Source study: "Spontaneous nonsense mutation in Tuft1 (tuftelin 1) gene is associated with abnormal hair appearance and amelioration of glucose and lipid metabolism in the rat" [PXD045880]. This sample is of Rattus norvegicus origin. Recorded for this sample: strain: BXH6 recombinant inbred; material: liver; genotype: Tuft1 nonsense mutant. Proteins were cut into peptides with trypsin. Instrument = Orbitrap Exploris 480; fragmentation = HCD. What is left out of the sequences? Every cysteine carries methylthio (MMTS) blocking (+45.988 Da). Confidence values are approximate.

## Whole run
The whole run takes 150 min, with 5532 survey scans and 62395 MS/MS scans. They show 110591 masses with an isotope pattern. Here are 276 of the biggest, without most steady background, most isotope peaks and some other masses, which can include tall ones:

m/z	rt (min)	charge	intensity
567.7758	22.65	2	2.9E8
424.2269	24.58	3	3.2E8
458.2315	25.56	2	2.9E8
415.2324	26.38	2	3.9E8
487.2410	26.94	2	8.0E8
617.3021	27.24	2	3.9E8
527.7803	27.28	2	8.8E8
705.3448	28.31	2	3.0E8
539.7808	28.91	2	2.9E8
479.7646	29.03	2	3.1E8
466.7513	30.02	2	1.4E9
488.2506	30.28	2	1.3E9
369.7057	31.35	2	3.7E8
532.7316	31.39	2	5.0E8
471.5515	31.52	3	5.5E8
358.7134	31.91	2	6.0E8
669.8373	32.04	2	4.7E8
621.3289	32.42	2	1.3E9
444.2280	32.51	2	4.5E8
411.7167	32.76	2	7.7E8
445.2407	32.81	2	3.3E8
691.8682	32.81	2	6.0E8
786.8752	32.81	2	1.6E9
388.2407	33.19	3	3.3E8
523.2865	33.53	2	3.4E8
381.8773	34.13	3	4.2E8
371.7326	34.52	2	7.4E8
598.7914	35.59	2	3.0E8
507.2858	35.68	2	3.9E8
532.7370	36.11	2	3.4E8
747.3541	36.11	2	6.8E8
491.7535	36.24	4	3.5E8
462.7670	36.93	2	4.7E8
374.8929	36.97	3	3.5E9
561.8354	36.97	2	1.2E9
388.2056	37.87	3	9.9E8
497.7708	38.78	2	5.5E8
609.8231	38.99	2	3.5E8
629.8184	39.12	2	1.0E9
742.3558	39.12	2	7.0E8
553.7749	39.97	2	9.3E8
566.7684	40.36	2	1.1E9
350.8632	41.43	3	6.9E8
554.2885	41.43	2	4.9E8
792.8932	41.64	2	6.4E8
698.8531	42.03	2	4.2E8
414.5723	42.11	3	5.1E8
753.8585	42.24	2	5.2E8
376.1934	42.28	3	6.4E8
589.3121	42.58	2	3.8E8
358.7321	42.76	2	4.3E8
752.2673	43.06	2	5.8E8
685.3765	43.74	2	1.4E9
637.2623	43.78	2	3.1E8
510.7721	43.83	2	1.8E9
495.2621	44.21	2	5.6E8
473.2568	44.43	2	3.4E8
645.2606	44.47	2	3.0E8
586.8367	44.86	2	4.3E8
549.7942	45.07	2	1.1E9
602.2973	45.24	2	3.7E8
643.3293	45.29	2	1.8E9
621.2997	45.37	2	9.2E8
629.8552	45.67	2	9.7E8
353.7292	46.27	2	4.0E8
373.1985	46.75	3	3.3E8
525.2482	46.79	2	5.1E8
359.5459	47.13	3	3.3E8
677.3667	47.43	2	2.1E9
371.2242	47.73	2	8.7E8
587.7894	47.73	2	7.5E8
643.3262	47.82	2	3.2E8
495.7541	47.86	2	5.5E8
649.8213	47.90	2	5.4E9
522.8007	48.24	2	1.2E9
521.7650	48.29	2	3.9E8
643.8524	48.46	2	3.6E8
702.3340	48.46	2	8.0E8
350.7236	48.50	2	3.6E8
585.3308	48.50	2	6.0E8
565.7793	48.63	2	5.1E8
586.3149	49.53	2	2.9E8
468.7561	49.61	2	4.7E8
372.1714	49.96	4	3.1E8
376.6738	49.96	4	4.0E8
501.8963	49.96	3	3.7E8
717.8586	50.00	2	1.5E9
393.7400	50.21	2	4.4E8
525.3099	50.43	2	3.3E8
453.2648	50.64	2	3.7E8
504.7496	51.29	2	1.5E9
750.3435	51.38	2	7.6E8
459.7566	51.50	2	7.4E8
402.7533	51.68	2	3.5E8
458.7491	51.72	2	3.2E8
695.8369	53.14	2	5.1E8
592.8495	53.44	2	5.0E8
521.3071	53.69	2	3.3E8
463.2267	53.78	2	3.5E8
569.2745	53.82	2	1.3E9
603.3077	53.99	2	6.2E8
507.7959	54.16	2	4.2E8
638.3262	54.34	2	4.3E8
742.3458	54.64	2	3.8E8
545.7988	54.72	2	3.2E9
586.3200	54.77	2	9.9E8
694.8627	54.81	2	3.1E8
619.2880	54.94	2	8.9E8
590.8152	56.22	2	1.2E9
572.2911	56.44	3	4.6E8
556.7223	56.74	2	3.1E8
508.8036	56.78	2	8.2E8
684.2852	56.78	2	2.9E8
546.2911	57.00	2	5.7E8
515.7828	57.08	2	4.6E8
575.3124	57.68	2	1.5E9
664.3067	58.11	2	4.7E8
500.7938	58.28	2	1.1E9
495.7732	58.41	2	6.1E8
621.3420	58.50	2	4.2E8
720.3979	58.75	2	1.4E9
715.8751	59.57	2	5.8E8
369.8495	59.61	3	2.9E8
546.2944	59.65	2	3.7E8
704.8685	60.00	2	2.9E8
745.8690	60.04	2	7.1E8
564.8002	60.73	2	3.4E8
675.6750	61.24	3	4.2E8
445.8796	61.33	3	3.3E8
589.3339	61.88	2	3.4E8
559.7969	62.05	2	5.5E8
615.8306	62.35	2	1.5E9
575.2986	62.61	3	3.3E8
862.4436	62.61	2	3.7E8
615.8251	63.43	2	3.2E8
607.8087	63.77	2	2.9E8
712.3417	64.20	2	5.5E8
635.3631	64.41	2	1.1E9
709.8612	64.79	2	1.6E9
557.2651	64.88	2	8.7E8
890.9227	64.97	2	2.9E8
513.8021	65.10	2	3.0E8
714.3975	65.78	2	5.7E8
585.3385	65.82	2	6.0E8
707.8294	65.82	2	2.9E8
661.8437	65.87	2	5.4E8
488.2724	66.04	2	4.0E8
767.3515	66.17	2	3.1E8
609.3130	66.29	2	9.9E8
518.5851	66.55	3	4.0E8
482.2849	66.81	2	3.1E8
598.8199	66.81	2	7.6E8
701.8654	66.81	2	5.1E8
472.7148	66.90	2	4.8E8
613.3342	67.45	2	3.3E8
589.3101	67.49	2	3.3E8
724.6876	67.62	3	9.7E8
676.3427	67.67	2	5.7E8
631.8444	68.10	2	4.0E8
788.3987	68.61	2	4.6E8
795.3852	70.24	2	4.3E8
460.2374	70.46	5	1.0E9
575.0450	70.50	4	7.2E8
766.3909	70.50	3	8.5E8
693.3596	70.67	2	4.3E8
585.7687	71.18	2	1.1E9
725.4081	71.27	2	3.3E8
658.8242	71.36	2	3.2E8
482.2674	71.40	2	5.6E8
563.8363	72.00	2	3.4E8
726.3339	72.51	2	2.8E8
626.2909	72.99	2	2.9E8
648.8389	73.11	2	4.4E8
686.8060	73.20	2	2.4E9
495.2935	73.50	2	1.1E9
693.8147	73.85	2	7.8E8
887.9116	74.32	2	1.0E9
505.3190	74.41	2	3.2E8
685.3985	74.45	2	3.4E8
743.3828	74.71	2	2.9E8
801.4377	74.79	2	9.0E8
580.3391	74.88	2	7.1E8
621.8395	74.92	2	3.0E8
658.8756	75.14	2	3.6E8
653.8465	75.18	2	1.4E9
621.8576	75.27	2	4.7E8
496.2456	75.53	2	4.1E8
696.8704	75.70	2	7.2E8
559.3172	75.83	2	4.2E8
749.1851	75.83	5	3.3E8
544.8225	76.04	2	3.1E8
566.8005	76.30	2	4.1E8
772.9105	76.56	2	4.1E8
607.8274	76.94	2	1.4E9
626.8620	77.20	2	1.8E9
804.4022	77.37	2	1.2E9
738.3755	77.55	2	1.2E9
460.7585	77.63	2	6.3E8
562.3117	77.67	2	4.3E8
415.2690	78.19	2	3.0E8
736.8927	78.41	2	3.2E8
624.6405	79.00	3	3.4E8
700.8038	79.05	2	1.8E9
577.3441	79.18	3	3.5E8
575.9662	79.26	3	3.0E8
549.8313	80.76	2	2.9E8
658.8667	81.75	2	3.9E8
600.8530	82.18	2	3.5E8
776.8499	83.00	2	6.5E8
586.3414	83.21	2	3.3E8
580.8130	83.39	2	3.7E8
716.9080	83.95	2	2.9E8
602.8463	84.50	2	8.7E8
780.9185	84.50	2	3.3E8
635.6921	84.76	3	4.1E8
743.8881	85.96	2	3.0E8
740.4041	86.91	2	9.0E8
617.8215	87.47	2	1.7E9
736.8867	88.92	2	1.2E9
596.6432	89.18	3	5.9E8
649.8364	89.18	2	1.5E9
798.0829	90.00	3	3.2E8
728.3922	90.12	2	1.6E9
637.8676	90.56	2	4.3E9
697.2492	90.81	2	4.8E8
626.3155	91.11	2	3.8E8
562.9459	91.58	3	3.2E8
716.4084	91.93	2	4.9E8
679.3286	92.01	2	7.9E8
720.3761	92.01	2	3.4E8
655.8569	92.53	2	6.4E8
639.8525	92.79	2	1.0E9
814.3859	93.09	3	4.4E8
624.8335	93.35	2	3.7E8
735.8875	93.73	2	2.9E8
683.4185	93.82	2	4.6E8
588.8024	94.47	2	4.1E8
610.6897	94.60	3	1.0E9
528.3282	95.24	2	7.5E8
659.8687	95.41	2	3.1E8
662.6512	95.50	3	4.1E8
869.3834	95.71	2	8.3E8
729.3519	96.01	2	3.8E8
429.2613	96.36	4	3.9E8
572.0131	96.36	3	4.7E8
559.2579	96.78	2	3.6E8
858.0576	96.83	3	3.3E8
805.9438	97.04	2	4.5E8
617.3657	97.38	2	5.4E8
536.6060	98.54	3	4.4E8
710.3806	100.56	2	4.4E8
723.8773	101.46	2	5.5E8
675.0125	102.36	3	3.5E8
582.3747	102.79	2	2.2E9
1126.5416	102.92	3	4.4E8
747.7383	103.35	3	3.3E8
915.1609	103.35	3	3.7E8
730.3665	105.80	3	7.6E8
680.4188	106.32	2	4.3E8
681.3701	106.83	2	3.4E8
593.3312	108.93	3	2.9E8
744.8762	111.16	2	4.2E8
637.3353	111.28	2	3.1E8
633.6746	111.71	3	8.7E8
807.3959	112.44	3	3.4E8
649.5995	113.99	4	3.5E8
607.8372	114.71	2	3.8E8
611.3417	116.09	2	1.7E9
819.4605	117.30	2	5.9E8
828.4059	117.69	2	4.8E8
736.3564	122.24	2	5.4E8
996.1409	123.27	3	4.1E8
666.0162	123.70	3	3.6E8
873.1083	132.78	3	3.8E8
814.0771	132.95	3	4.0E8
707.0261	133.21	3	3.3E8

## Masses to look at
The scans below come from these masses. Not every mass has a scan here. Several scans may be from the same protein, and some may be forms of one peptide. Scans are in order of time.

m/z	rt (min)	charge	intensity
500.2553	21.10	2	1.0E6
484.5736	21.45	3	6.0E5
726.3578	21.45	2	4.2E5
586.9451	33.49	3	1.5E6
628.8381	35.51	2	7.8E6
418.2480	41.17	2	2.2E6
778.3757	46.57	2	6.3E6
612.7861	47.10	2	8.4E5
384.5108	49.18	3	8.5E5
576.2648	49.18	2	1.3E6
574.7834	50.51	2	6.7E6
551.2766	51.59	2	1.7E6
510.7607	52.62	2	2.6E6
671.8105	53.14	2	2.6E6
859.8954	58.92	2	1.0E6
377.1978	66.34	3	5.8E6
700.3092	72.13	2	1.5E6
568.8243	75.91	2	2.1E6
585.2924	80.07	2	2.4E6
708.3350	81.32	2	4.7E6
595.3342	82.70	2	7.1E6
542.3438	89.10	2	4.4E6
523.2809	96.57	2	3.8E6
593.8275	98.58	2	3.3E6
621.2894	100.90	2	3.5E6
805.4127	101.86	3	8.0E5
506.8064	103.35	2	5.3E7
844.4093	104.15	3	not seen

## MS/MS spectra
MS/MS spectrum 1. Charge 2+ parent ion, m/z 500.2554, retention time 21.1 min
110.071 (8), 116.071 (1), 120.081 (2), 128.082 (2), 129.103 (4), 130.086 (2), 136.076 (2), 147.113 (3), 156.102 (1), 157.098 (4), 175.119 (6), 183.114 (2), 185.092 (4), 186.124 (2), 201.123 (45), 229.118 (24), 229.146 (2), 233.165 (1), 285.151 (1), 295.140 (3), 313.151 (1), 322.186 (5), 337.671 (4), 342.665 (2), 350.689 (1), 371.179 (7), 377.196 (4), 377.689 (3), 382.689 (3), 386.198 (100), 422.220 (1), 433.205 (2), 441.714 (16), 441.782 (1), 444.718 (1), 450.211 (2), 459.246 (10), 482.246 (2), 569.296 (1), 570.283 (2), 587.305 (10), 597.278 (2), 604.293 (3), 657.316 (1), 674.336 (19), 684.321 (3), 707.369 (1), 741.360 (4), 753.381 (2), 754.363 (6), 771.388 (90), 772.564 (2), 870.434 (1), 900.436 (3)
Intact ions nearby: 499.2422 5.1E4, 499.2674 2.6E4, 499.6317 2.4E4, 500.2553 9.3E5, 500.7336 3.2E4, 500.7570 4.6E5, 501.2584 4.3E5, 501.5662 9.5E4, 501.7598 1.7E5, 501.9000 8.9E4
Assignments:
imm H 110.071
imm F 120.081
int. PS-CO 157.098
y1+ 175.119
int. PS 185.092
a2+ 201.123
b2+ 229.118
int. PSQ-H2O 295.140
int. PSQ 313.151
y2+ 322.186
y5++ 337.671
y6-H2O++ 377.196
y6-NH3++ 377.689
y6++ 386.198
y7-H2O++ 441.714
int. PSQH 450.211
y3+ 459.246
y4-H2O+ 569.296
y4-NH3+ 570.283
y4+ 587.305
int. PSQHF 597.278
y5-NH3+ 657.316
y5+ 674.336
y6-H2O+ 753.381
y6-NH3+ 754.363
y6+ 771.388
y7+ 900.436
Plausible peptides:
#1 VEPSQHFR - confident
Protein: Lamina-associated polypeptide 2, isoform beta (Tmpo, Q62733)

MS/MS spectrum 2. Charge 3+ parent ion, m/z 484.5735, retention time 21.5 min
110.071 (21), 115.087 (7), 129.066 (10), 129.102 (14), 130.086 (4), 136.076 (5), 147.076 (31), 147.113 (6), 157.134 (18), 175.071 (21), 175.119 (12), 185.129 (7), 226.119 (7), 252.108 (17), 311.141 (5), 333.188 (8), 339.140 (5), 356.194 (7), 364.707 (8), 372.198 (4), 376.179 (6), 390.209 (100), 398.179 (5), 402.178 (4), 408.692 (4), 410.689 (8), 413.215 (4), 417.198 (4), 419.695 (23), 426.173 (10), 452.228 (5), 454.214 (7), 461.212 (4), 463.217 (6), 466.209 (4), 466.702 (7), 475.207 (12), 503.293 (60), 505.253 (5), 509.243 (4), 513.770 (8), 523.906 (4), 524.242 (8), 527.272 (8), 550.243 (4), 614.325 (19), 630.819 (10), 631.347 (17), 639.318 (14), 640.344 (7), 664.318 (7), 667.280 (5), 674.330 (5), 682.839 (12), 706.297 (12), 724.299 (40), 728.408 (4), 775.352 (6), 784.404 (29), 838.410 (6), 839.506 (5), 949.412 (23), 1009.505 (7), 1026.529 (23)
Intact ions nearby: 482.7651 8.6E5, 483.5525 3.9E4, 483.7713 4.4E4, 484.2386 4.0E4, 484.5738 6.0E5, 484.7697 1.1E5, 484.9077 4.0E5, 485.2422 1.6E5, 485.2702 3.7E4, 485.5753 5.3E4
Assignments:
imm H 110.071
a2+ 147.076
b2+ 175.071
y1+ 175.119
int. PQ 226.119
int. GGH 252.108
y3+ 333.188
int. SGGH 339.140
y7-NH3++ 356.194
y7++ 364.707
y4-H2O+ 372.198
y4+ 390.209
a5+ 398.179
b10-H2O++ 402.178
b5+ 426.173
b11-H2O++ 466.209
b11-NH3++ 466.702
b11++ 475.207
y5+ 503.293
y11-NH3++ 505.253
y11++ 513.770
int. PGSGPQ 524.242
y6-NH3+ 614.325
y6+ 631.347
y14++ 639.318
b8+ 667.280
y15-NH3++ 674.330
y15++ 682.839
b9-H2O+ 706.297
b9+ 724.299
y7+ 728.408
b11+ 949.412
y11-NH3+ 1009.505
y11+ 1026.529
Plausible peptides:
#1 SSGGHPGSGPQLGTGR - confident
Protein: PDZ domain-containing protein GIPC1 (Gipc1, Q9Z254)

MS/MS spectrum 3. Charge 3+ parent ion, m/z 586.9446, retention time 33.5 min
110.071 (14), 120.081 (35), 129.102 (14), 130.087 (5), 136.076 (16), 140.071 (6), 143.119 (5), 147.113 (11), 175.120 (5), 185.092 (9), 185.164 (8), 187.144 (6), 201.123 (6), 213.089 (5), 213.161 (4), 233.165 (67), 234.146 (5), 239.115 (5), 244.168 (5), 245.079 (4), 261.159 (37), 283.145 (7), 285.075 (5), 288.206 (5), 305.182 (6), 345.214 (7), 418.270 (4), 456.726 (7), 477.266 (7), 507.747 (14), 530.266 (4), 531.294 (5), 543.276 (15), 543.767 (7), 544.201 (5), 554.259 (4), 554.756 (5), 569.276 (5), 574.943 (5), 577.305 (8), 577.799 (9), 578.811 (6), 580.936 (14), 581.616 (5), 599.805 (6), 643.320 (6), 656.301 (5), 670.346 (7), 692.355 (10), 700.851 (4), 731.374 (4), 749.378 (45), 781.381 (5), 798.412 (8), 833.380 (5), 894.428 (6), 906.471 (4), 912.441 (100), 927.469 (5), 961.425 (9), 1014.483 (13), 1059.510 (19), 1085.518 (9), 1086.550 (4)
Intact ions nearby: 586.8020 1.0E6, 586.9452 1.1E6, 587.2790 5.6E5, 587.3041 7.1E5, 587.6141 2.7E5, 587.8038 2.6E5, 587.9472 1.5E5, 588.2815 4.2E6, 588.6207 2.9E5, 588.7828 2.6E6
Assignments:
imm H 110.071
y1-H2O+ 129.102
y1-NH3+ 130.087
y1+ 147.113
y4-NH3++ 201.123
b2-NH3+ 213.089
y2+ 234.146
y3+ 305.182
y4+ 418.270
y9++ 507.747
p-H2O+++ 580.936
y11++ 599.805
y12++ 643.320
b6-H2O+ 656.301
y6+ 670.346
y7-NH3+ 781.381
y7+ 798.412
y8+ 927.469
b9+ 961.425
y9+ 1014.483
y10+ 1085.518
Plausible peptides:
#1 QTEDSLASEQDHLASK - confident
Protein: Kinectin 1 (Ktn1, A0A8I6A4W2)
Apparently also in the isolation window: IFYGSQTGTAK, charge 2, m/z 586.80; its peaks: b2+ 261.159, y5+ 477.266, y7+ 692.355, y8+ 749.378, y9+ 912.441, y10+ 1059.510

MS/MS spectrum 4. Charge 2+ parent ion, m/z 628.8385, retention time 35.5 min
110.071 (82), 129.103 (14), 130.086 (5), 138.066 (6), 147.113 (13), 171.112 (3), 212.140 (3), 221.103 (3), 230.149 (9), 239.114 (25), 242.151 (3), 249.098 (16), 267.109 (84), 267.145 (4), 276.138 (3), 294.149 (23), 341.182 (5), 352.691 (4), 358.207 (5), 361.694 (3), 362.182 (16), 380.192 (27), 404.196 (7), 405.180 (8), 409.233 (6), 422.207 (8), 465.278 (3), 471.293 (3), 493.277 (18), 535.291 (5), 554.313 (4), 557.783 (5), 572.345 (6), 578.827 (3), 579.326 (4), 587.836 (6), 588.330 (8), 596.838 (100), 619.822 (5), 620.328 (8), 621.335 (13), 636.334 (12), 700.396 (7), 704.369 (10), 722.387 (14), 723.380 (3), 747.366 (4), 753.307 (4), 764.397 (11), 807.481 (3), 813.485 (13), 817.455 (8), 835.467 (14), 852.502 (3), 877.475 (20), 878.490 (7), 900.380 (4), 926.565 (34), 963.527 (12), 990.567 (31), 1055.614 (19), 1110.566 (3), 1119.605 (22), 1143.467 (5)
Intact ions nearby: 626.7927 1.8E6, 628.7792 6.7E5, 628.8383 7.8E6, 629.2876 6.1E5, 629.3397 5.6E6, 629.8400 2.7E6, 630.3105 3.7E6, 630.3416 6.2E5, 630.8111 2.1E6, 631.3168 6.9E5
Assignments:
imm H 110.071
y1-H2O+ 129.103
y1-NH3+ 130.086
y1+ 147.113
y2-CH4SO+ 230.149
a2+ 239.114
int. IQ 242.151
b2-H2O+ 249.098
b2+ 267.109
y2-H2O+ 276.138
y2+ 294.149
b6-H2O++ 352.691
y3-CH4SO+ 358.207
b6++ 361.694
b3-H2O+ 362.182
b3+ 380.192
y3-H2O+ 404.196
y3-NH3+ 405.180
b7-H2O++ 409.233
y3+ 422.207
y4-CH4SO+ 471.293
b4+ 493.277
y4+ 535.291
p-CH4SO++ 596.838
p-NH3++ 620.328
b5+ 621.335
y5+ 636.334
y6-CH4SO+ 700.396
b6-H2O+ 704.369
b6+ 722.387
y6-NH3+ 747.366
y6+ 764.397
y7-CH4SO+ 813.485
b7-H2O+ 817.455
b7+ 835.467
y7+ 877.475
y8-CH4SO+ 926.565
b8+ 963.527
y8+ 990.567
y9-CH4SO+ 1055.614
b9+ 1110.566
y9+ 1119.605
Plausible peptides:
#1 HEIIQTLQM(+15.99)K - confident
Protein: Methanethiol oxidase (Selenbp1, Q8VIF7)

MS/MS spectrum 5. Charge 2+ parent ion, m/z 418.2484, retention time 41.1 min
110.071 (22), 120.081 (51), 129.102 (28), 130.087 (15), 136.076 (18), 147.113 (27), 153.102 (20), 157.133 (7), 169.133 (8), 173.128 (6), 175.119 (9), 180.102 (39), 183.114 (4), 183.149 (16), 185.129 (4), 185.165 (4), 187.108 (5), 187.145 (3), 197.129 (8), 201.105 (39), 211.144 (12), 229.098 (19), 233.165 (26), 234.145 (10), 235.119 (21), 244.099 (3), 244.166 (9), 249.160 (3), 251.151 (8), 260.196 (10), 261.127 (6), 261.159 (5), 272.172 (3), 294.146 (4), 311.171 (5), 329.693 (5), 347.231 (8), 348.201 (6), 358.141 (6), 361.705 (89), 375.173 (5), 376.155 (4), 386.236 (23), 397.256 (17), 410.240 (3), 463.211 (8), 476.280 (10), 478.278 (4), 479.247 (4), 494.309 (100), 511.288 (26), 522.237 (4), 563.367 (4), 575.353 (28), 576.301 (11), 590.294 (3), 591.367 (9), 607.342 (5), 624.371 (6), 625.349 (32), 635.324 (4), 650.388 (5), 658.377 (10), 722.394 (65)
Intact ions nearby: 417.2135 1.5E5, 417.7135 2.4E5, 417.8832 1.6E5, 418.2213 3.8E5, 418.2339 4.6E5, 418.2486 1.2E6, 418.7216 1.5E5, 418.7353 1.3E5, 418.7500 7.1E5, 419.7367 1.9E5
Assignments:
imm H 110.071
y1-H2O+ 129.102
y1-NH3+ 130.087
y1+ 147.113
a2+ 183.149
int. PM-CO 201.105
b2+ 211.144
int. PM 229.098
int. PH 235.119
int. HL 251.151
y2+ 260.196
int. PHL 348.201
y6++ 361.705
y3+ 397.256
int. PMPH 463.211
int. MPHL 479.247
y4+ 494.309
b5+ 576.301
y5+ 625.349
Plausible peptides:
#1 LPMPHLK - confident
Protein: Methanethiol oxidase (Selenbp1, Q8VIF7) (or a close relative)

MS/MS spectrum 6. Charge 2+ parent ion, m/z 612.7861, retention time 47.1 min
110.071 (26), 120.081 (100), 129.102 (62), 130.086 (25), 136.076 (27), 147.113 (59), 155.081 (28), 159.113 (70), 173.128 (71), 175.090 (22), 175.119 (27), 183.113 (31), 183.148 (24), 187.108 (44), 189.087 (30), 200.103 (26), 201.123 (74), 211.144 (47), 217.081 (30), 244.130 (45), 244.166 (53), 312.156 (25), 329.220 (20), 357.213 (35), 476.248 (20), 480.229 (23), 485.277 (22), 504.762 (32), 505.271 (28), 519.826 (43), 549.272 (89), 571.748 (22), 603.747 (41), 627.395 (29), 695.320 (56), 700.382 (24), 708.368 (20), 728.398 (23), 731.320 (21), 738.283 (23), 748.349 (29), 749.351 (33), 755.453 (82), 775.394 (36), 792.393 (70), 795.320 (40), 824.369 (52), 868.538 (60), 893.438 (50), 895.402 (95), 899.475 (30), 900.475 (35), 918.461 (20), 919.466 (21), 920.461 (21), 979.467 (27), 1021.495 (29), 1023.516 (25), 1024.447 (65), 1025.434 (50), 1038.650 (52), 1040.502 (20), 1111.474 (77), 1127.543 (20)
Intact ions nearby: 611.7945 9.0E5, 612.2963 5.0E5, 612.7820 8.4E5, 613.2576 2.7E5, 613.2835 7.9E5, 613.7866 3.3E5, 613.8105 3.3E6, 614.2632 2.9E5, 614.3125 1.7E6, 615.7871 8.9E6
Assignments:
y1-H2O+ 129.102
y1-NH3+ 130.086
y1+ 147.113
a2+ 173.128
b2-H2O+ 183.113
b2+ 201.123
b3-H2O+ 312.156
y4+ 480.229
y6+ 695.320
y7+ 824.369
y8+ 895.402
y9+ 1024.447
y10+ 1111.474
Plausible peptides:
#1 LSEAESQCALK - confident
Protein: Ecotropic viral integration site 5 (Evi5, A0A8I5ZM01)

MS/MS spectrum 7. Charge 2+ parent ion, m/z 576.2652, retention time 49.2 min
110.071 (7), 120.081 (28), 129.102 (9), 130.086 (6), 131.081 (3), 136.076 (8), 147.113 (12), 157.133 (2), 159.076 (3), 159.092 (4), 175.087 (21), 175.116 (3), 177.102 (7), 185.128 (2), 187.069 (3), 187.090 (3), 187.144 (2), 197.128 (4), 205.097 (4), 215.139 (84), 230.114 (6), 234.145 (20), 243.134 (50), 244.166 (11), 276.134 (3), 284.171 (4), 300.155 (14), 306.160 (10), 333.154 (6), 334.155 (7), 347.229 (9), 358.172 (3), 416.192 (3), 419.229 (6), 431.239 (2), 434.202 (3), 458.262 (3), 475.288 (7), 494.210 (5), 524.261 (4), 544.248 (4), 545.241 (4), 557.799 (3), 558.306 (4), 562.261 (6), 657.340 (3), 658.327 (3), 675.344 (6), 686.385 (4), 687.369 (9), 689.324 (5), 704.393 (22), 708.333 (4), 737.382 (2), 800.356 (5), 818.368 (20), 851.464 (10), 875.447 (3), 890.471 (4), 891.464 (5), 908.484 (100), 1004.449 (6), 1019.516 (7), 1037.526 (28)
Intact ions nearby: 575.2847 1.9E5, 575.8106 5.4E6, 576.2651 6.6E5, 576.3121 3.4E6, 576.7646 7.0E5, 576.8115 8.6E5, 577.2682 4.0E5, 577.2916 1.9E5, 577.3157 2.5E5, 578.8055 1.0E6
Assignments:
imm H 110.071
imm F 120.081
y1-H2O+ 129.102
y1-NH3+ 130.086
y1+ 147.113
imm W 159.092
y2+ 284.171
a2+ 306.160
b2+ 334.155
y3+ 431.239
y5+ 689.324
y6-H2O+ 800.356
y6+ 818.368
y7+ 1004.449
Plausible peptides:
#1 FWEEEFHK - confident
Protein: Cysteine--tRNA ligase, cytoplasmic (Cars1, A6HYC6)
Apparently also in the isolation window: LEGFQTQISK, charge 2, m/z 575.81; its peaks: y2+ 234.145, b2+ 243.134, b3+ 300.155, y3+ 347.229, y4+ 475.288, y6+ 704.393, y7+ 851.464, y8+ 908.484, y9+ 1037.526

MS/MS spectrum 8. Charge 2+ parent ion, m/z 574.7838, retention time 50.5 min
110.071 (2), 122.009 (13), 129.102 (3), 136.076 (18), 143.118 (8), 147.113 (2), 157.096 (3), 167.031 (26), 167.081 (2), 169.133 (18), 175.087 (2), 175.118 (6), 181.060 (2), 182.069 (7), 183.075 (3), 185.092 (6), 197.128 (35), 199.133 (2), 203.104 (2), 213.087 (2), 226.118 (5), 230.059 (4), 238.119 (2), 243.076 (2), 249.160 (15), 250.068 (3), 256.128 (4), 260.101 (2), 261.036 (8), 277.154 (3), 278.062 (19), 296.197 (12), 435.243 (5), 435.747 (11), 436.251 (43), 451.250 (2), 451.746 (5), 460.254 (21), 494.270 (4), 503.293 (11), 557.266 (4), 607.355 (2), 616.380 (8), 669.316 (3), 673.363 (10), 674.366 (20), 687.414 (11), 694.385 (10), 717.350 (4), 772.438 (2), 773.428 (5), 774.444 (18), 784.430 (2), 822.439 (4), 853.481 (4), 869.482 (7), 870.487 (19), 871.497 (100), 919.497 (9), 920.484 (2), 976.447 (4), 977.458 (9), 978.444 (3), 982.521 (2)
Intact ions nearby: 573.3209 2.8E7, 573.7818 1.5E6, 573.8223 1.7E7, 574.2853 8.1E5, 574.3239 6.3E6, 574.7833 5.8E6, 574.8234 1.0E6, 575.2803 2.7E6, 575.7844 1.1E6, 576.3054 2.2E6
Assignments:
a1+ 122.009
int. PS-CO 157.096
int. PS-H2O 167.081
y1+ 175.118
int. PS 185.092
int. QP 226.118
int. PSA-H2O 238.119
a2+ 250.068
int. PSA 256.128
b2-NH3+ 261.036
b2+ 278.062
y8++ 436.251
y4+ 503.293
y5+ 616.380
y6+ 687.414
y7+ 774.444
y8-H2O+ 853.481
y8+ 871.497
y9-NH3+ 982.521
Plausible peptides:
#1 CQPSAITLNR - confident
Protein: Nuclear protein localization protein 4 homolog (Nploc4, Q9ES54)

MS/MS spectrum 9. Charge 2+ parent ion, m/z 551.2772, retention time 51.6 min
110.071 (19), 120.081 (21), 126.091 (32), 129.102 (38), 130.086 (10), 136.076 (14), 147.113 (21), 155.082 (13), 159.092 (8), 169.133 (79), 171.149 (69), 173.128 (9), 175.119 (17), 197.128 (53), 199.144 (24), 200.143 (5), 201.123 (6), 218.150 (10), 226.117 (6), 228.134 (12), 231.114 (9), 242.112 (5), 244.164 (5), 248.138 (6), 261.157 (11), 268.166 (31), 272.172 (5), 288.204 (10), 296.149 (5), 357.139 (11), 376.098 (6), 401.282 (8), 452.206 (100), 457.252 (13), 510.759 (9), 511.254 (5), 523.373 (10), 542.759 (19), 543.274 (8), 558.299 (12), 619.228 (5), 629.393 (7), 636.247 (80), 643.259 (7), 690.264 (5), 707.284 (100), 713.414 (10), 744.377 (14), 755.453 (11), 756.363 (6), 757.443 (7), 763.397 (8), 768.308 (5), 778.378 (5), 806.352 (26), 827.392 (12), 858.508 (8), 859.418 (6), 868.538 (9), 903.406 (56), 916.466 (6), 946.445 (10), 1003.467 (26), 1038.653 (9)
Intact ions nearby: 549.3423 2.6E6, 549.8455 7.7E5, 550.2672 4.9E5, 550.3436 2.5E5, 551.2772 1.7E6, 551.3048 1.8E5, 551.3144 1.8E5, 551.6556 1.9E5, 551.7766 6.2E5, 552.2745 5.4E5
Assignments:
y1-H2O+ 129.102
y1-NH3+ 130.086
y1+ 147.113
int. VP-CO 169.133
a2+ 171.149
int. VP 197.128
b2+ 199.144
y2+ 261.157
int. PVA 268.166
int. PCE 376.098
y8++ 452.206
p-NH3++ 542.759
y5+ 636.247
int. PVAPCE 643.259
y6-NH3+ 690.264
y6+ 707.284
y7+ 806.352
y8+ 903.406
Plausible peptides:
#1 VVPVAPCENK - confident
Protein: UPF0688 protein C1orf174 homolog (Q5M951)

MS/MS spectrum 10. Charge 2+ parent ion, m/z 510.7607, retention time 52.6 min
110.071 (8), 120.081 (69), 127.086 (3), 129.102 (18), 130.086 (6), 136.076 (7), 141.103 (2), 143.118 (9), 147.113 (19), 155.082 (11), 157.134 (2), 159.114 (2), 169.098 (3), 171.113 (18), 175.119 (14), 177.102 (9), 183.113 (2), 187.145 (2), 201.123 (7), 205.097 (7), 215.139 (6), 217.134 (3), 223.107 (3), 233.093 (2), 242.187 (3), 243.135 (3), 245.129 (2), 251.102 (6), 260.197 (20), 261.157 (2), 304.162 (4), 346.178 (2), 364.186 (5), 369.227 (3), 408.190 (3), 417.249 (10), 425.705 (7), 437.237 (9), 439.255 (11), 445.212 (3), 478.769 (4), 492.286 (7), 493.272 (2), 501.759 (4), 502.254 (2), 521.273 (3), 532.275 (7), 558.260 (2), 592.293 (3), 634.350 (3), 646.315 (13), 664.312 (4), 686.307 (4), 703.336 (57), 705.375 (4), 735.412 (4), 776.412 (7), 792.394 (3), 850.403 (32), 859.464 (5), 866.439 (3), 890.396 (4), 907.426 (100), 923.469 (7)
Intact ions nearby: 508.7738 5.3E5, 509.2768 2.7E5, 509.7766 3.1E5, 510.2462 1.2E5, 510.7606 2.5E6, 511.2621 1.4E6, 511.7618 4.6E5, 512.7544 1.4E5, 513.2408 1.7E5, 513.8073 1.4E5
Assignments:
imm F 120.081
a2+ 143.118
b2+ 171.113
y1+ 175.119
int. GF-CO 177.102
int. GF 205.097
int. LE-CO 215.139
int. LE 243.135
y2+ 304.162
y3+ 417.249
y7++ 425.705
y8-H2O++ 445.212
y4+ 532.275
y5+ 646.315
y6-NH3+ 686.307
y6+ 703.336
y7+ 850.403
y8-NH3+ 890.396
y8+ 907.426
Plausible peptides:
#1 IGFGNDLER - confident
Protein: Myomesin-3 (Myom3, D4A228)

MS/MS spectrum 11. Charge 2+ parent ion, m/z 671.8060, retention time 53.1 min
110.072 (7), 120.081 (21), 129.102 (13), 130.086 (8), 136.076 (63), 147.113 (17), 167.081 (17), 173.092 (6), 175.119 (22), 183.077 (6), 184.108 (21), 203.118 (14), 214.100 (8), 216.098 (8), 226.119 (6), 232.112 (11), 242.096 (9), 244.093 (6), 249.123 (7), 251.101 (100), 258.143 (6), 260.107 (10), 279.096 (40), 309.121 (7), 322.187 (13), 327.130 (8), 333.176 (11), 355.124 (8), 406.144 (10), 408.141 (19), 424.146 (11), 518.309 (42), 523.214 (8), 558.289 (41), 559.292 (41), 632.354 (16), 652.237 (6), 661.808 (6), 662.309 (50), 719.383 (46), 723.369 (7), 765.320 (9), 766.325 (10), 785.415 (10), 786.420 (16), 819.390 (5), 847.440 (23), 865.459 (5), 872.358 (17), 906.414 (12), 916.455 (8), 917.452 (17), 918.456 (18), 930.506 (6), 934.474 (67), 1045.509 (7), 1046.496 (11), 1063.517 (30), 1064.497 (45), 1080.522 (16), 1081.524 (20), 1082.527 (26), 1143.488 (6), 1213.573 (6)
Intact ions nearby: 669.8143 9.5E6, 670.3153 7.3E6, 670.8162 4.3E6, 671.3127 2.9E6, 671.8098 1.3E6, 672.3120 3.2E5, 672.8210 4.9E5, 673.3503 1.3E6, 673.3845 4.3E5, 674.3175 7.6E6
Assignments:
imm F 120.081
imm Y 136.076
y1+ 175.119
int. SQ 216.098
a2+ 251.101
b2+ 279.096
y2+ 322.187
b3+ 408.141
y4+ 518.309
y5+ 632.354
y6+ 719.383
y7+ 847.440
y8-H2O+ 916.455
y8-NH3+ 917.452
y8-NH3+ M+1 918.456
y8+ 934.474
y9-H2O+ 1045.509
y9-NH3+ 1046.496
y9+ 1063.517
Plausible peptides:
#1 DYESQSNPVFR with an M+1 precursor - probable
Protein: Chloride channel CLIC-like protein 1 (Clcc1, Q9WU61)

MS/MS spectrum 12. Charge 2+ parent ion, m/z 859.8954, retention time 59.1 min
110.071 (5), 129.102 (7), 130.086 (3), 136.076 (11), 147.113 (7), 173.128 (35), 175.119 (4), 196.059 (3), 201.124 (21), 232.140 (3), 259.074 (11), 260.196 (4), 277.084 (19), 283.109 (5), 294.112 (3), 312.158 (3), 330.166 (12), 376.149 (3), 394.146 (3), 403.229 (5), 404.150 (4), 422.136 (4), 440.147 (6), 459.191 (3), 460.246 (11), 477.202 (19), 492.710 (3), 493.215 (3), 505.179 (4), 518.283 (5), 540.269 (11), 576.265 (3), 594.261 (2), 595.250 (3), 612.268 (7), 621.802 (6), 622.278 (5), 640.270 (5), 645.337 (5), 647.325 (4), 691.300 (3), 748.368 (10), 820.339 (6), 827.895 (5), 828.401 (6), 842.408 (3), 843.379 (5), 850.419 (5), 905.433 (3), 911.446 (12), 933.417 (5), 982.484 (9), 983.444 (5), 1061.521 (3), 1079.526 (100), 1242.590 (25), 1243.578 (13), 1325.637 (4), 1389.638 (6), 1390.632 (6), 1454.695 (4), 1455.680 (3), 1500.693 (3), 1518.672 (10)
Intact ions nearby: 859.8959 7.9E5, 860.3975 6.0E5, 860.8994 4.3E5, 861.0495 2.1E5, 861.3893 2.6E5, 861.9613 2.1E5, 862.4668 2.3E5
Assignments:
y1-H2O+ 129.102
y1-NH3+ 130.086
imm Y 136.076
y1+ 147.113
a2+ 173.128
b2+ 201.124
int. EM(+15.99)-H2O 259.074
y2+ 260.196
int. EM(+15.99) 277.084
b3-H2O+ 312.158
b3+ 330.166
int. EM(+15.99)Y-H2O 422.136
int. EM(+15.99)Y 440.147
b4-H2O+ 459.191
b4+ 477.202
y4+ 518.283
y9++ 540.269
b5-CH4SO+ 576.265
a5+ 612.268
y10++ 621.802
b5+ 640.270
y5+ 647.325
y6+ 748.368
p-CH4SO++ 827.895
p-CH4SO++ M+1 828.401
y7+ 911.446
y8+ 982.484
y9-H2O+ 1061.521
y9+ 1079.526
y10+ 1242.590
y11+ 1389.638
y11+ M+1 1390.632
y12+ 1518.672
Plausible peptides:
#1 TVEM(+15.99)YPAYTEEELK - confident
Protein: Nucleobindin-1 (Nucb1, Q63083)

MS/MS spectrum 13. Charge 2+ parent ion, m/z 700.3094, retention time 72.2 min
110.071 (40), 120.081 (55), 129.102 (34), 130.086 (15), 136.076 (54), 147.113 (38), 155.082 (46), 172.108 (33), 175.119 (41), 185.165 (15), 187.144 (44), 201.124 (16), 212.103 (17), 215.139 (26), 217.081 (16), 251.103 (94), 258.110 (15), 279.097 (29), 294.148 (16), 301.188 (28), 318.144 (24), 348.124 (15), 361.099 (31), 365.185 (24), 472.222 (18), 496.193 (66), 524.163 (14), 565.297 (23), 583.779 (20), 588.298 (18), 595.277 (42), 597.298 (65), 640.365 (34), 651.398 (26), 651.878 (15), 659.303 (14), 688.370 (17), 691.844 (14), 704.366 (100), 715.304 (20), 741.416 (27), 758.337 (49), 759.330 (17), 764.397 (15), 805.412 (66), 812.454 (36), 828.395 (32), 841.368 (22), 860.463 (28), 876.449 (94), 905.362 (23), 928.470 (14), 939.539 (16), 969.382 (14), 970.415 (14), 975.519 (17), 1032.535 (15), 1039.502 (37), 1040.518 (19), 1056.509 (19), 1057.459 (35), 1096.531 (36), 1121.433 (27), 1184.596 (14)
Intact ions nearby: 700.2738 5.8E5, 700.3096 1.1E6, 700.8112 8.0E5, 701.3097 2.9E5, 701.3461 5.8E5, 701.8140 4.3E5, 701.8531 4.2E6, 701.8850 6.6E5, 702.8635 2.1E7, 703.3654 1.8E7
Assignments:
y1-H2O+ 129.102
y1-NH3+ 130.086
imm Y 136.076
y1+ 147.113
int. GPG 212.103
y2+ 294.148
y3-CH4SO+ 301.188
int. PGY 318.144
int. EAM(+15.99) 348.124
b4+ 361.099
y3+ 365.185
b5+ 524.163
y11-CH4SO++ 565.297
y11++ 597.298
y6-CH4SO+ 640.365
y6+ 704.366
y7-CH4SO+ 741.416
y7+ 805.412
y8-CH4SO+ 812.454
y8+ 876.449
y9-CH4SO+ 975.519
y10-CH4SO+ 1032.535
y10+ 1096.531
Plausible peptides:
#1 CGPGYATPLEAM(+15.99)K - confident
Protein: Methanethiol oxidase (Selenbp1, Q8VIF7)

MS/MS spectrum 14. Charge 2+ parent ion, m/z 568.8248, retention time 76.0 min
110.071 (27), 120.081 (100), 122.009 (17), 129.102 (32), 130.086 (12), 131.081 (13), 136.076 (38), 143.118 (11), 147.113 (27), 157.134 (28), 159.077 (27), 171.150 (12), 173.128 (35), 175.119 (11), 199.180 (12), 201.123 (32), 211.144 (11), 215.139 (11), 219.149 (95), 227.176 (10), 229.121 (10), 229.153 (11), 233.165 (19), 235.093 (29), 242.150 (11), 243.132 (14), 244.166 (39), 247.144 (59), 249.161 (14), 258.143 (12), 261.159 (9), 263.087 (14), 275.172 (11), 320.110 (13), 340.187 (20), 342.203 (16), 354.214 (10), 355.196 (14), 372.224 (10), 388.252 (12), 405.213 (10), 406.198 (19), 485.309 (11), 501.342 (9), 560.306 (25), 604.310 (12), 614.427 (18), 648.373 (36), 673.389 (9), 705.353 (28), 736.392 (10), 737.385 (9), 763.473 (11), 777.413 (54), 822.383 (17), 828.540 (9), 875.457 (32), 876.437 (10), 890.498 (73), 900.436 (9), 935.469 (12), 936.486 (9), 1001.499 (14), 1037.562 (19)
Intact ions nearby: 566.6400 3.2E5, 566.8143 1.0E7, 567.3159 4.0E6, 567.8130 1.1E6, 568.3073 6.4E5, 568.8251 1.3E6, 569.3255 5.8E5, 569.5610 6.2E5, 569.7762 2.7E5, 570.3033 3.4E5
Assignments:
imm F 120.081
y1-H2O+ 129.102
y1-NH3+ 130.086
imm Y 136.076
y1+ 147.113
int. LE-CO 215.139
a2+ 219.149
int. FL-CO 233.165
int. IQ 242.150
int. LE 243.132
y2+ 244.166
b2+ 247.144
int. FL 261.159
y3-H2O+ 354.214
y3-NH3+ 355.196
y3+ 372.224
int. YIQ 405.213
int. LEY 406.198
y4+ 485.309
p-NH3++ 560.306
y5+ 648.373
y6+ 777.413
y7+ 890.498
y8+ 1037.562
Plausible peptides:
#1 VFLEYIQPK - confident
Protein: Ubiquitin conjugation factor E4 A (Ube4a, Q6P7A2)

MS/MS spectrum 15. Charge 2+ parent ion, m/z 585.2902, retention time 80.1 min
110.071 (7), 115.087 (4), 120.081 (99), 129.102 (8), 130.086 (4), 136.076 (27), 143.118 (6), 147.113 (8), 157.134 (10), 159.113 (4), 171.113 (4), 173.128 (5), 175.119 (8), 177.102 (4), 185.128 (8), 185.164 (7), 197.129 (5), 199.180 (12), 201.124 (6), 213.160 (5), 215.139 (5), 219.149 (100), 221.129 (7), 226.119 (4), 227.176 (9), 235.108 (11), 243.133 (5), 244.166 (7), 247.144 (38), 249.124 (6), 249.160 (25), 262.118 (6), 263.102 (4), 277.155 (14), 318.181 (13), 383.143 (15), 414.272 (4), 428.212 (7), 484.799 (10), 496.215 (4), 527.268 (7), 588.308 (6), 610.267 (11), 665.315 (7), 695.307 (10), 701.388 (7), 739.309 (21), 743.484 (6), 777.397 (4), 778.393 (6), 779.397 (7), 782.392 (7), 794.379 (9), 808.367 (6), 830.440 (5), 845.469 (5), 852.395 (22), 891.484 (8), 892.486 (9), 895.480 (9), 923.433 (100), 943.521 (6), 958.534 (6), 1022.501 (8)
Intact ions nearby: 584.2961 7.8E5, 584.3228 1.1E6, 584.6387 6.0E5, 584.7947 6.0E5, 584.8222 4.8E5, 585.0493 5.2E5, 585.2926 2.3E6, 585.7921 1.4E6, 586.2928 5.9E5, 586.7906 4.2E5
Assignments:
imm F 120.081
y1-H2O+ 129.102
y1-NH3+ 130.086
int. VA-CO 143.118
y1+ 147.113
int. AL-CO 157.134
int. VA 171.113
int. IS-CO 173.128
int. AL 185.128
int. IS 201.124
int. LE-CO 215.139
a2+ 219.149
int. LE 243.133
b2+ 247.144
b3+ 318.181
y3+ 383.143
int. ALEN 428.212
y5+ 610.267
y6+ 739.309
y7+ 852.395
y8+ 923.433
y9+ 1022.501
Plausible peptides:
#1 FVALENISCK - confident
Protein: Nuclear protein localization protein 4 homolog (Nploc4, Q9ES54)

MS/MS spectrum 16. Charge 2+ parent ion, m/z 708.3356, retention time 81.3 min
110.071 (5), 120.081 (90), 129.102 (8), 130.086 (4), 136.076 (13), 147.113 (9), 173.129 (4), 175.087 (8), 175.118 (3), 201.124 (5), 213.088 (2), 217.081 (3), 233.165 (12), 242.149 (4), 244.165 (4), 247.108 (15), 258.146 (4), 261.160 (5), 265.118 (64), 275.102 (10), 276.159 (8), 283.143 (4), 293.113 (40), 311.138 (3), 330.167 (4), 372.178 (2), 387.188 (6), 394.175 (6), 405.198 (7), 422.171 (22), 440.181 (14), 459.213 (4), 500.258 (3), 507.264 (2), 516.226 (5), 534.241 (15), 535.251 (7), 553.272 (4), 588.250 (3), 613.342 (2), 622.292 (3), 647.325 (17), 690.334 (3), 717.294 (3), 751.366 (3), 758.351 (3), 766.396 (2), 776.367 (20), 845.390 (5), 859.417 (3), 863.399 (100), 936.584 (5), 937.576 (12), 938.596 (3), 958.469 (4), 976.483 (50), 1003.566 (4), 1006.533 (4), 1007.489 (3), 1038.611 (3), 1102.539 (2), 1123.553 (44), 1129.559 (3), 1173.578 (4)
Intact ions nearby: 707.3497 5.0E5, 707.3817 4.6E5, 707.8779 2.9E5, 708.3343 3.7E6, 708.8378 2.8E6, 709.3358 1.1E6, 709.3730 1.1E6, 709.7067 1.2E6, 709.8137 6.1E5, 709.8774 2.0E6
Assignments:
imm F 120.081
y1-H2O+ 129.102
y1-NH3+ 130.086
imm Y 136.076
y1+ 147.113
int. LS-CO 173.129
int. LS 201.124
int. SE 217.081
int. FL-CO 233.165
y2-H2O+ 258.146
int. FL 261.160
a2+ 265.118
b2-H2O+ 275.102
y2+ 276.159
int. YF-CO 283.143
b2+ 293.113
int. YF 311.138
int. LSE 330.167
int. EIE 372.178
y3-H2O+ 387.188
y3+ 405.198
b3-H2O+ 422.171
b3+ 440.181
y4-H2O+ 516.226
y4+ 534.241
b4-H2O+ 535.251
b5-H2O+ 622.292
y5+ 647.325
y6-H2O+ 758.351
y6+ 776.367
y7-H2O+ 845.390
y7+ 863.399
y8-H2O+ 958.469
y8+ 976.483
y9+ 1123.553
Plausible peptides:
#1 EYFLSEIEEEK - confident
Protein: Kelch-like protein 41 (Klhl41, Q9ER30)

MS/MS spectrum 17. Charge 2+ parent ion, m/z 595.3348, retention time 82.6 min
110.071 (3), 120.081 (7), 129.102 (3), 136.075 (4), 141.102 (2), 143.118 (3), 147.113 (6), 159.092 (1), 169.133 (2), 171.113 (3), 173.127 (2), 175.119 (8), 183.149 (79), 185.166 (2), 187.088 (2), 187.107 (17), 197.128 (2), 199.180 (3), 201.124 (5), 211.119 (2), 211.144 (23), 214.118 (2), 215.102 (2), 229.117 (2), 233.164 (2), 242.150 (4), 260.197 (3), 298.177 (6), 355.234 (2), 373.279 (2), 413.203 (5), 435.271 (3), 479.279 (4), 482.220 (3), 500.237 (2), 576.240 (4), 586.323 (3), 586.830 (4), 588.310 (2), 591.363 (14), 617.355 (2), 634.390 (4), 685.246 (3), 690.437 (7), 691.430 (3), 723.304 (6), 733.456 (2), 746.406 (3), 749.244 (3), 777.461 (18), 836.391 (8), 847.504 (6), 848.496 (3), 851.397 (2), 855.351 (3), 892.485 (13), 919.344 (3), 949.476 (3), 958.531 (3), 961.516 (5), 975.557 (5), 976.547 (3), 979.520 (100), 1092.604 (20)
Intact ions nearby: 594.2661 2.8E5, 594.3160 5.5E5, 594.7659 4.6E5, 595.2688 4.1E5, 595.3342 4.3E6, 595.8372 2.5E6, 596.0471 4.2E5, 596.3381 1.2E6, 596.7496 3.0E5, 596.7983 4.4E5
Assignments:
imm F 120.081
y1-H2O+ 129.102
y1+ 147.113
a2+ 187.107
b2+ 215.102
y2+ 260.197
y3+ 373.279
p-H2O++ 586.323
y5-NH3+ 617.355
y5+ 634.390
y6+ 733.456
y7+ 847.504
y8-NH3+ 958.531
y8+ 975.557
Plausible peptides:
#1 DVQNVNFLLK - probable
Protein: Kinectin 1 (Ktn1, A0A8I6A4W2)
Apparently also in the isolation window: PISDSVGVFLR, charge 2, m/z 595.33; its peaks: y1+ 175.119, b2+ 211.144, b3+ 298.177, b4+ 413.203, y3+ 435.271, b5+ 500.237, y5+ 591.363, y7+ 777.461, y8+ 892.485, y9+ 979.520, y10+ 1092.604

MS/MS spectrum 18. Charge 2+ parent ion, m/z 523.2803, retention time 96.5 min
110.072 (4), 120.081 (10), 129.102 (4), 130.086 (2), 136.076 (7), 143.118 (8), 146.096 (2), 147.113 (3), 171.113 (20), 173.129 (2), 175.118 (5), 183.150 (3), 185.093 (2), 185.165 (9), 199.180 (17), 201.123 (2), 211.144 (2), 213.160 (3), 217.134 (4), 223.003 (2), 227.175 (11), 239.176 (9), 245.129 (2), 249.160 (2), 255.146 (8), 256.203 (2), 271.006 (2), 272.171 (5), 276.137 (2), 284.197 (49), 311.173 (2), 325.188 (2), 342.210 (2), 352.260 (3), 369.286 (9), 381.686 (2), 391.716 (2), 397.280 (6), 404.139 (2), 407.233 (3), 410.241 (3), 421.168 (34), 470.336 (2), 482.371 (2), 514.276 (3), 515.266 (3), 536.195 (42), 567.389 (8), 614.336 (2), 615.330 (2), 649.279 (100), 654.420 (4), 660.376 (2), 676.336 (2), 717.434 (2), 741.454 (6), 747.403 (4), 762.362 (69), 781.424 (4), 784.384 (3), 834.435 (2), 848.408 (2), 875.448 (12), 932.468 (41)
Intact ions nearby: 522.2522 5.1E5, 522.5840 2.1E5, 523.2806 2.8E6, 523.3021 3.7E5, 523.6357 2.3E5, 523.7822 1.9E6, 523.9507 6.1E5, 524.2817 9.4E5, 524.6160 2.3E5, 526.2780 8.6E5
Assignments:
a2+ 143.118
b2+ 171.113
y1+ 175.118
int. LL-CO 199.180
int. LL 227.175
y2-NH3+ 255.146
a3+ 256.203
y2+ 272.171
b3+ 284.197
a4+ 369.286
y6++ 381.686
b4+ 397.280
y3-NH3+ 404.139
y3+ 421.168
p-H2O++ 514.276
y4+ 536.195
y5+ 649.279
y6+ 762.362
y7+ 875.448
y8+ 932.468
Plausible peptides:
#1 LGLLLDCPR - confident
Protein: Kelch-like protein 41 (Klhl41, Q9ER30)

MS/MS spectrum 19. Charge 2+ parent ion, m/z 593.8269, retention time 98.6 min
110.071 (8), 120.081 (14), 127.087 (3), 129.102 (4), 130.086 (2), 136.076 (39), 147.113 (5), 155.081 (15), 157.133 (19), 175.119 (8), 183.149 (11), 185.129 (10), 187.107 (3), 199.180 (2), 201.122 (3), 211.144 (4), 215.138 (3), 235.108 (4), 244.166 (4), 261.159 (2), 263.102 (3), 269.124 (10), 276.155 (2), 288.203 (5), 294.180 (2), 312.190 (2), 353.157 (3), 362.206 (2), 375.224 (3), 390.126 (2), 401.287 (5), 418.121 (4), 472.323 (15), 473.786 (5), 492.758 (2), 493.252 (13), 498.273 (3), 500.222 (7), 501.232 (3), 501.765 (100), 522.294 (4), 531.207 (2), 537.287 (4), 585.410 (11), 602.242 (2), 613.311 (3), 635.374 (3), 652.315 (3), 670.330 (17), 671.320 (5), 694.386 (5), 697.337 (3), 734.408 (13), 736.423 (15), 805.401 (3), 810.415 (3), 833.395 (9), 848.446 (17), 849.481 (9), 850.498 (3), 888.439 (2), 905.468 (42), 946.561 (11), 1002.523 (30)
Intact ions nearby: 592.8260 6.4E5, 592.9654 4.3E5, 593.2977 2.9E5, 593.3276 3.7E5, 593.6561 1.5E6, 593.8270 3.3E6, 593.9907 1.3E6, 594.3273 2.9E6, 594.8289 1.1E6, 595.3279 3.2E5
Assignments:
int. PG-CO 127.087
int. PG 155.081
a2+ 157.133
y1+ 175.119
b2+ 185.129
int. PGN 269.124
y2+ 288.203
y3+ 401.287
int. PGNC 418.121
y4+ 472.323
y9-NH3++ 493.252
y9++ 501.765
int. PGNCL 531.207
y10++ 537.287
y5+ 585.410
b6+ 602.242
y6+ 734.408
y7+ 848.446
y8-NH3+ 888.439
y8+ 905.468
y9+ 1002.523
Plausible peptides:
#1 LAPGNCLAILR - confident
Protein: Kelch-like protein 41 (Klhl41, Q9ER30)

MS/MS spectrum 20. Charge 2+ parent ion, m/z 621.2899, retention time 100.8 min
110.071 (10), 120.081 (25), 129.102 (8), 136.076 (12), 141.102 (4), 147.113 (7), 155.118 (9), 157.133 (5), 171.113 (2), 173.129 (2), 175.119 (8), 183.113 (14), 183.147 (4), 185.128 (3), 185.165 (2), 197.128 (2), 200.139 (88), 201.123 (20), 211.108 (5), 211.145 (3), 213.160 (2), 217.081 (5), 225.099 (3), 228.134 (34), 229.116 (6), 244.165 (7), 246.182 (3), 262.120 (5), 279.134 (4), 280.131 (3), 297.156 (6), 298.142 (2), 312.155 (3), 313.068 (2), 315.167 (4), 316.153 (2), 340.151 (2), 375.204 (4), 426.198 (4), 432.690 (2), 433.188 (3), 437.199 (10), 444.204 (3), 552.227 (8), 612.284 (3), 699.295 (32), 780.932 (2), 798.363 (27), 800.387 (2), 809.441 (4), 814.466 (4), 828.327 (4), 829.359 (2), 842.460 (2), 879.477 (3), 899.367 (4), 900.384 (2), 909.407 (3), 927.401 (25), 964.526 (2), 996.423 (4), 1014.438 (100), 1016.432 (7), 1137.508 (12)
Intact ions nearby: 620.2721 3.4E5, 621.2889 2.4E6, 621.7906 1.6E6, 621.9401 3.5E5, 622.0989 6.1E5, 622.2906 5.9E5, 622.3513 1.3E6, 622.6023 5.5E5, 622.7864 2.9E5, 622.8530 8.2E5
Assignments:
imm F 120.081
int. LS-CO 173.129
y1+ 175.119
int. LS-H2O 183.113
a2+ 200.139
int. LS 201.123
b2-NH3+ 211.108
int. SE 217.081
b2+ 228.134
int. EV 229.116
b3-H2O+ 297.156
b3-NH3+ 298.142
b3+ 315.167
b4-H2O+ 426.198
y3+ 437.199
b4+ 444.204
y4+ 552.227
p-H2O++ 612.284
y5+ 699.295
y6+ 798.363
y7+ 927.401
y8-H2O+ 996.423
y8+ 1014.438
Plausible peptides:
#1 NLSEVFDCIR - confident
Protein: Kelch-like protein 41 (Klhl41, Q9ER30)

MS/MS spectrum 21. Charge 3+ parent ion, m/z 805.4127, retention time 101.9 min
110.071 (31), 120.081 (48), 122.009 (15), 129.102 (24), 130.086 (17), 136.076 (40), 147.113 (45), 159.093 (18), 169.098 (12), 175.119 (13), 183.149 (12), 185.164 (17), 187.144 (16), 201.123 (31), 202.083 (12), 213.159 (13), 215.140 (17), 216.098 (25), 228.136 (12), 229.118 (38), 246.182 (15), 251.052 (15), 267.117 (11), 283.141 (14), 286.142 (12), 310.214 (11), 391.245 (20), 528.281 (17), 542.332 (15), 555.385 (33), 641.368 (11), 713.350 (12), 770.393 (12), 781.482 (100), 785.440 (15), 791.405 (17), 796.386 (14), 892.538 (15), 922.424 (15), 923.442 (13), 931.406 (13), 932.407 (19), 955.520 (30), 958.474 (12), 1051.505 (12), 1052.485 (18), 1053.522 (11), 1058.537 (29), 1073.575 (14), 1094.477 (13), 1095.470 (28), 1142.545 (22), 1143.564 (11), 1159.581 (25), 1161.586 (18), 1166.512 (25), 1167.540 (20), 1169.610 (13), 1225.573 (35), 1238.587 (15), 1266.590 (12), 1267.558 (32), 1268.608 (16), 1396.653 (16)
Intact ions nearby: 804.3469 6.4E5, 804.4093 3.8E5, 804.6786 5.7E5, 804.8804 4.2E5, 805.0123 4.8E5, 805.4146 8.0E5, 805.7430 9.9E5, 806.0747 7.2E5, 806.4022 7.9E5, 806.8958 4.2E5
Assignments:
y1-H2O+ 129.102
y1-NH3+ 130.086
y1+ 147.113
b3+ 202.083
y2+ 246.182
b4-H2O+ 283.141
int. PLV 310.214
y7++ 391.245
b6+ 528.281
y5+ 555.385
b7+ 641.368
b8+ 770.393
y7+ 781.482
y9+ 1058.537
b11+ 1142.545
y10+ 1159.581
b12-NH3+ 1238.587
Plausible peptides:
#1 GGSVQVLEDQELTCQPEPLVVK - probable
Protein: Methanethiol oxidase (Selenbp1, Q8VIF7)

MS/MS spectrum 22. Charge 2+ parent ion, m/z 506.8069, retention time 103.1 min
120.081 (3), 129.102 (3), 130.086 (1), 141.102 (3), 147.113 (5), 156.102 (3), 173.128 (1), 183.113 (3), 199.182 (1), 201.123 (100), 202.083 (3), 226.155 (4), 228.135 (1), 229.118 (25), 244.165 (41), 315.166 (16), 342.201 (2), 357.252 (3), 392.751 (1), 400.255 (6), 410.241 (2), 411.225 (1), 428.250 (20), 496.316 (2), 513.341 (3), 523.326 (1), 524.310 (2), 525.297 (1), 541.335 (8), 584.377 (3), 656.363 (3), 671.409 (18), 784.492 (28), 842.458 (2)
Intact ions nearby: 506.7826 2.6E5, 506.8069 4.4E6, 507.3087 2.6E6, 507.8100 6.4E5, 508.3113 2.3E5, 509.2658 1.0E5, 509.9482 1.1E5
Assignments:
y1-H2O+ 129.102
y1-NH3+ 130.086
y1+ 147.113
a2+ 201.123
int. SN 202.083
y2-H2O+ 226.155
int. NL 228.135
b2+ 229.118
y2+ 244.165
int. LSN 315.166
b3+ 342.201
y3+ 357.252
y7++ 392.751
b4-H2O+ 411.225
int. ILSN 428.250
y5+ 584.377
b6+ 656.363
y6+ 671.409
y7+ 784.492
Plausible peptides:
#1 DILSNLIPK - confident
Protein: Citrate synthase, mitochondrial (Cs, Q8VHF5)

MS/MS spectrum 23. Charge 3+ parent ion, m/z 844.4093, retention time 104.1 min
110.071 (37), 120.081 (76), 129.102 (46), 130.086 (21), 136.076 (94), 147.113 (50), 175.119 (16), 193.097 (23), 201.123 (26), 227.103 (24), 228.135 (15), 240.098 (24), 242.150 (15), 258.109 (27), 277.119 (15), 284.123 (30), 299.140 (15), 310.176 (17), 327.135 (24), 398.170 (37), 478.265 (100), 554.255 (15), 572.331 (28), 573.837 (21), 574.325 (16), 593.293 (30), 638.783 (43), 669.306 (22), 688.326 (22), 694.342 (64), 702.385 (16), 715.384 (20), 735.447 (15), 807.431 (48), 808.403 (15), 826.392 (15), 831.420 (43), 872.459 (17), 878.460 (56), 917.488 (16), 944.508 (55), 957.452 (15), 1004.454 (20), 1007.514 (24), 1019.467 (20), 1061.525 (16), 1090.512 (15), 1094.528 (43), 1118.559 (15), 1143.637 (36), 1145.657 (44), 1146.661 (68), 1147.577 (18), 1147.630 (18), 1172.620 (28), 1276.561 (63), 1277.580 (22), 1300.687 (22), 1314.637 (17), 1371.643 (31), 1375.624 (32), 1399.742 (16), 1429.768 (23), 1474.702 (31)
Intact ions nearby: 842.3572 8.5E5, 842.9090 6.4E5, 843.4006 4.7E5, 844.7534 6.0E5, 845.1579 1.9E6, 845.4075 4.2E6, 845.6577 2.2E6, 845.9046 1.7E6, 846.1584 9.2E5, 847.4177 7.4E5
Assignments:
y1-H2O+ 129.102
y1-NH3+ 130.086
y1+ 147.113
b4-H2O+ 398.170
y5+ 574.325
y6+ 702.385
y7+ 831.420
y8+ 944.508
b9+ 1004.454
y10+ 1172.620
y11+ 1300.687
y12+ 1399.742
Plausible peptides:
#1 ASQEESMQIQVQDILEQNEALK - probable
Protein: Kinectin 1 (Ktn1, A0A8I6A4W2)

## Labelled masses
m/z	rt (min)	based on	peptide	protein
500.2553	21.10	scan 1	VEPSQHFR	Tmpo
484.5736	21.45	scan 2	SSGGHPGSGPQLGTGR	Gipc1
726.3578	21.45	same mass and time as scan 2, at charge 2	SSGGHPGSGPQLGTGR	Gipc1
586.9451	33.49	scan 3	QTEDSLASEQDHLASK	Ktn1
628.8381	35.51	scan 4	HEIIQTLQM(+15.99)K	Selenbp1
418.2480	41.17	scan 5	LPMPHLK	Selenbp1 (or a close relative)
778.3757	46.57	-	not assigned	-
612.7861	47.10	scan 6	LSEAESQCALK	Evi5
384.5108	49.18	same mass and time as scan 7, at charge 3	FWEEEFHK	Cars1
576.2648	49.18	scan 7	FWEEEFHK	Cars1
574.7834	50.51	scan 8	CQPSAITLNR	Nploc4
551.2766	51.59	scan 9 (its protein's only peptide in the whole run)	VVPVAPCENK	UPF0688 protein C1orf174 homolog (Q5M951) (rests on one peptide)
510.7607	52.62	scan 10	IGFGNDLER	Myom3
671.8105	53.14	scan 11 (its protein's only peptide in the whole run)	DYESQSNPVFR with an M+1 precursor	Clcc1 (rests on one peptide)
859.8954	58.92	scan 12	TVEM(+15.99)YPAYTEEELK	Nucb1
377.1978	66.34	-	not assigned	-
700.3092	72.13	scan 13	CGPGYATPLEAM(+15.99)K	Selenbp1
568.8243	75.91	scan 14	VFLEYIQPK	Ube4a
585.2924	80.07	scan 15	FVALENISCK	Nploc4
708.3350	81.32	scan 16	EYFLSEIEEEK	Klhl41
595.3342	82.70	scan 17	DVQNVNFLLK	Ktn1
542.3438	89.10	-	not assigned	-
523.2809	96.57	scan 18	LGLLLDCPR	Klhl41
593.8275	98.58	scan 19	LAPGNCLAILR	Klhl41
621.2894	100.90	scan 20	NLSEVFDCIR	Klhl41
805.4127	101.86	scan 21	GGSVQVLEDQELTCQPEPLVVK	Selenbp1
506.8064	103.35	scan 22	DILSNLIPK	Cs
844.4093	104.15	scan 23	ASQEESMQIQVQDILEQNEALK	Ktn1

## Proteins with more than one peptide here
- Scans 3, 17 and 23: 3 peptides of Kinectin 1 (Ktn1, A0A8I6A4W2). These scans cover residues 563-584, 620-635 and 641-650 of its 1325 residues.
- Scans 4, 5, 13 and 21: 4 peptides of Methanethiol oxidase (Selenbp1, Q8VIF7). These scans cover residues 8-20, 63-69, 236-245 and 358-379 of its 472 residues. 1 of the peptides could also come from a close relative.
- Scans 8 and 15: 2 peptides of Nuclear protein localization protein 4 homolog (Nploc4, Q9ES54). These scans cover residues 180-189 and 208-217 of its 608 residues.
- Scans 16, 18, 19 and 20: 4 peptides of Kelch-like protein 41 (Klhl41, Q9ER30). These scans cover residues 60-70, 130-149 and 214-223 of its 606 residues.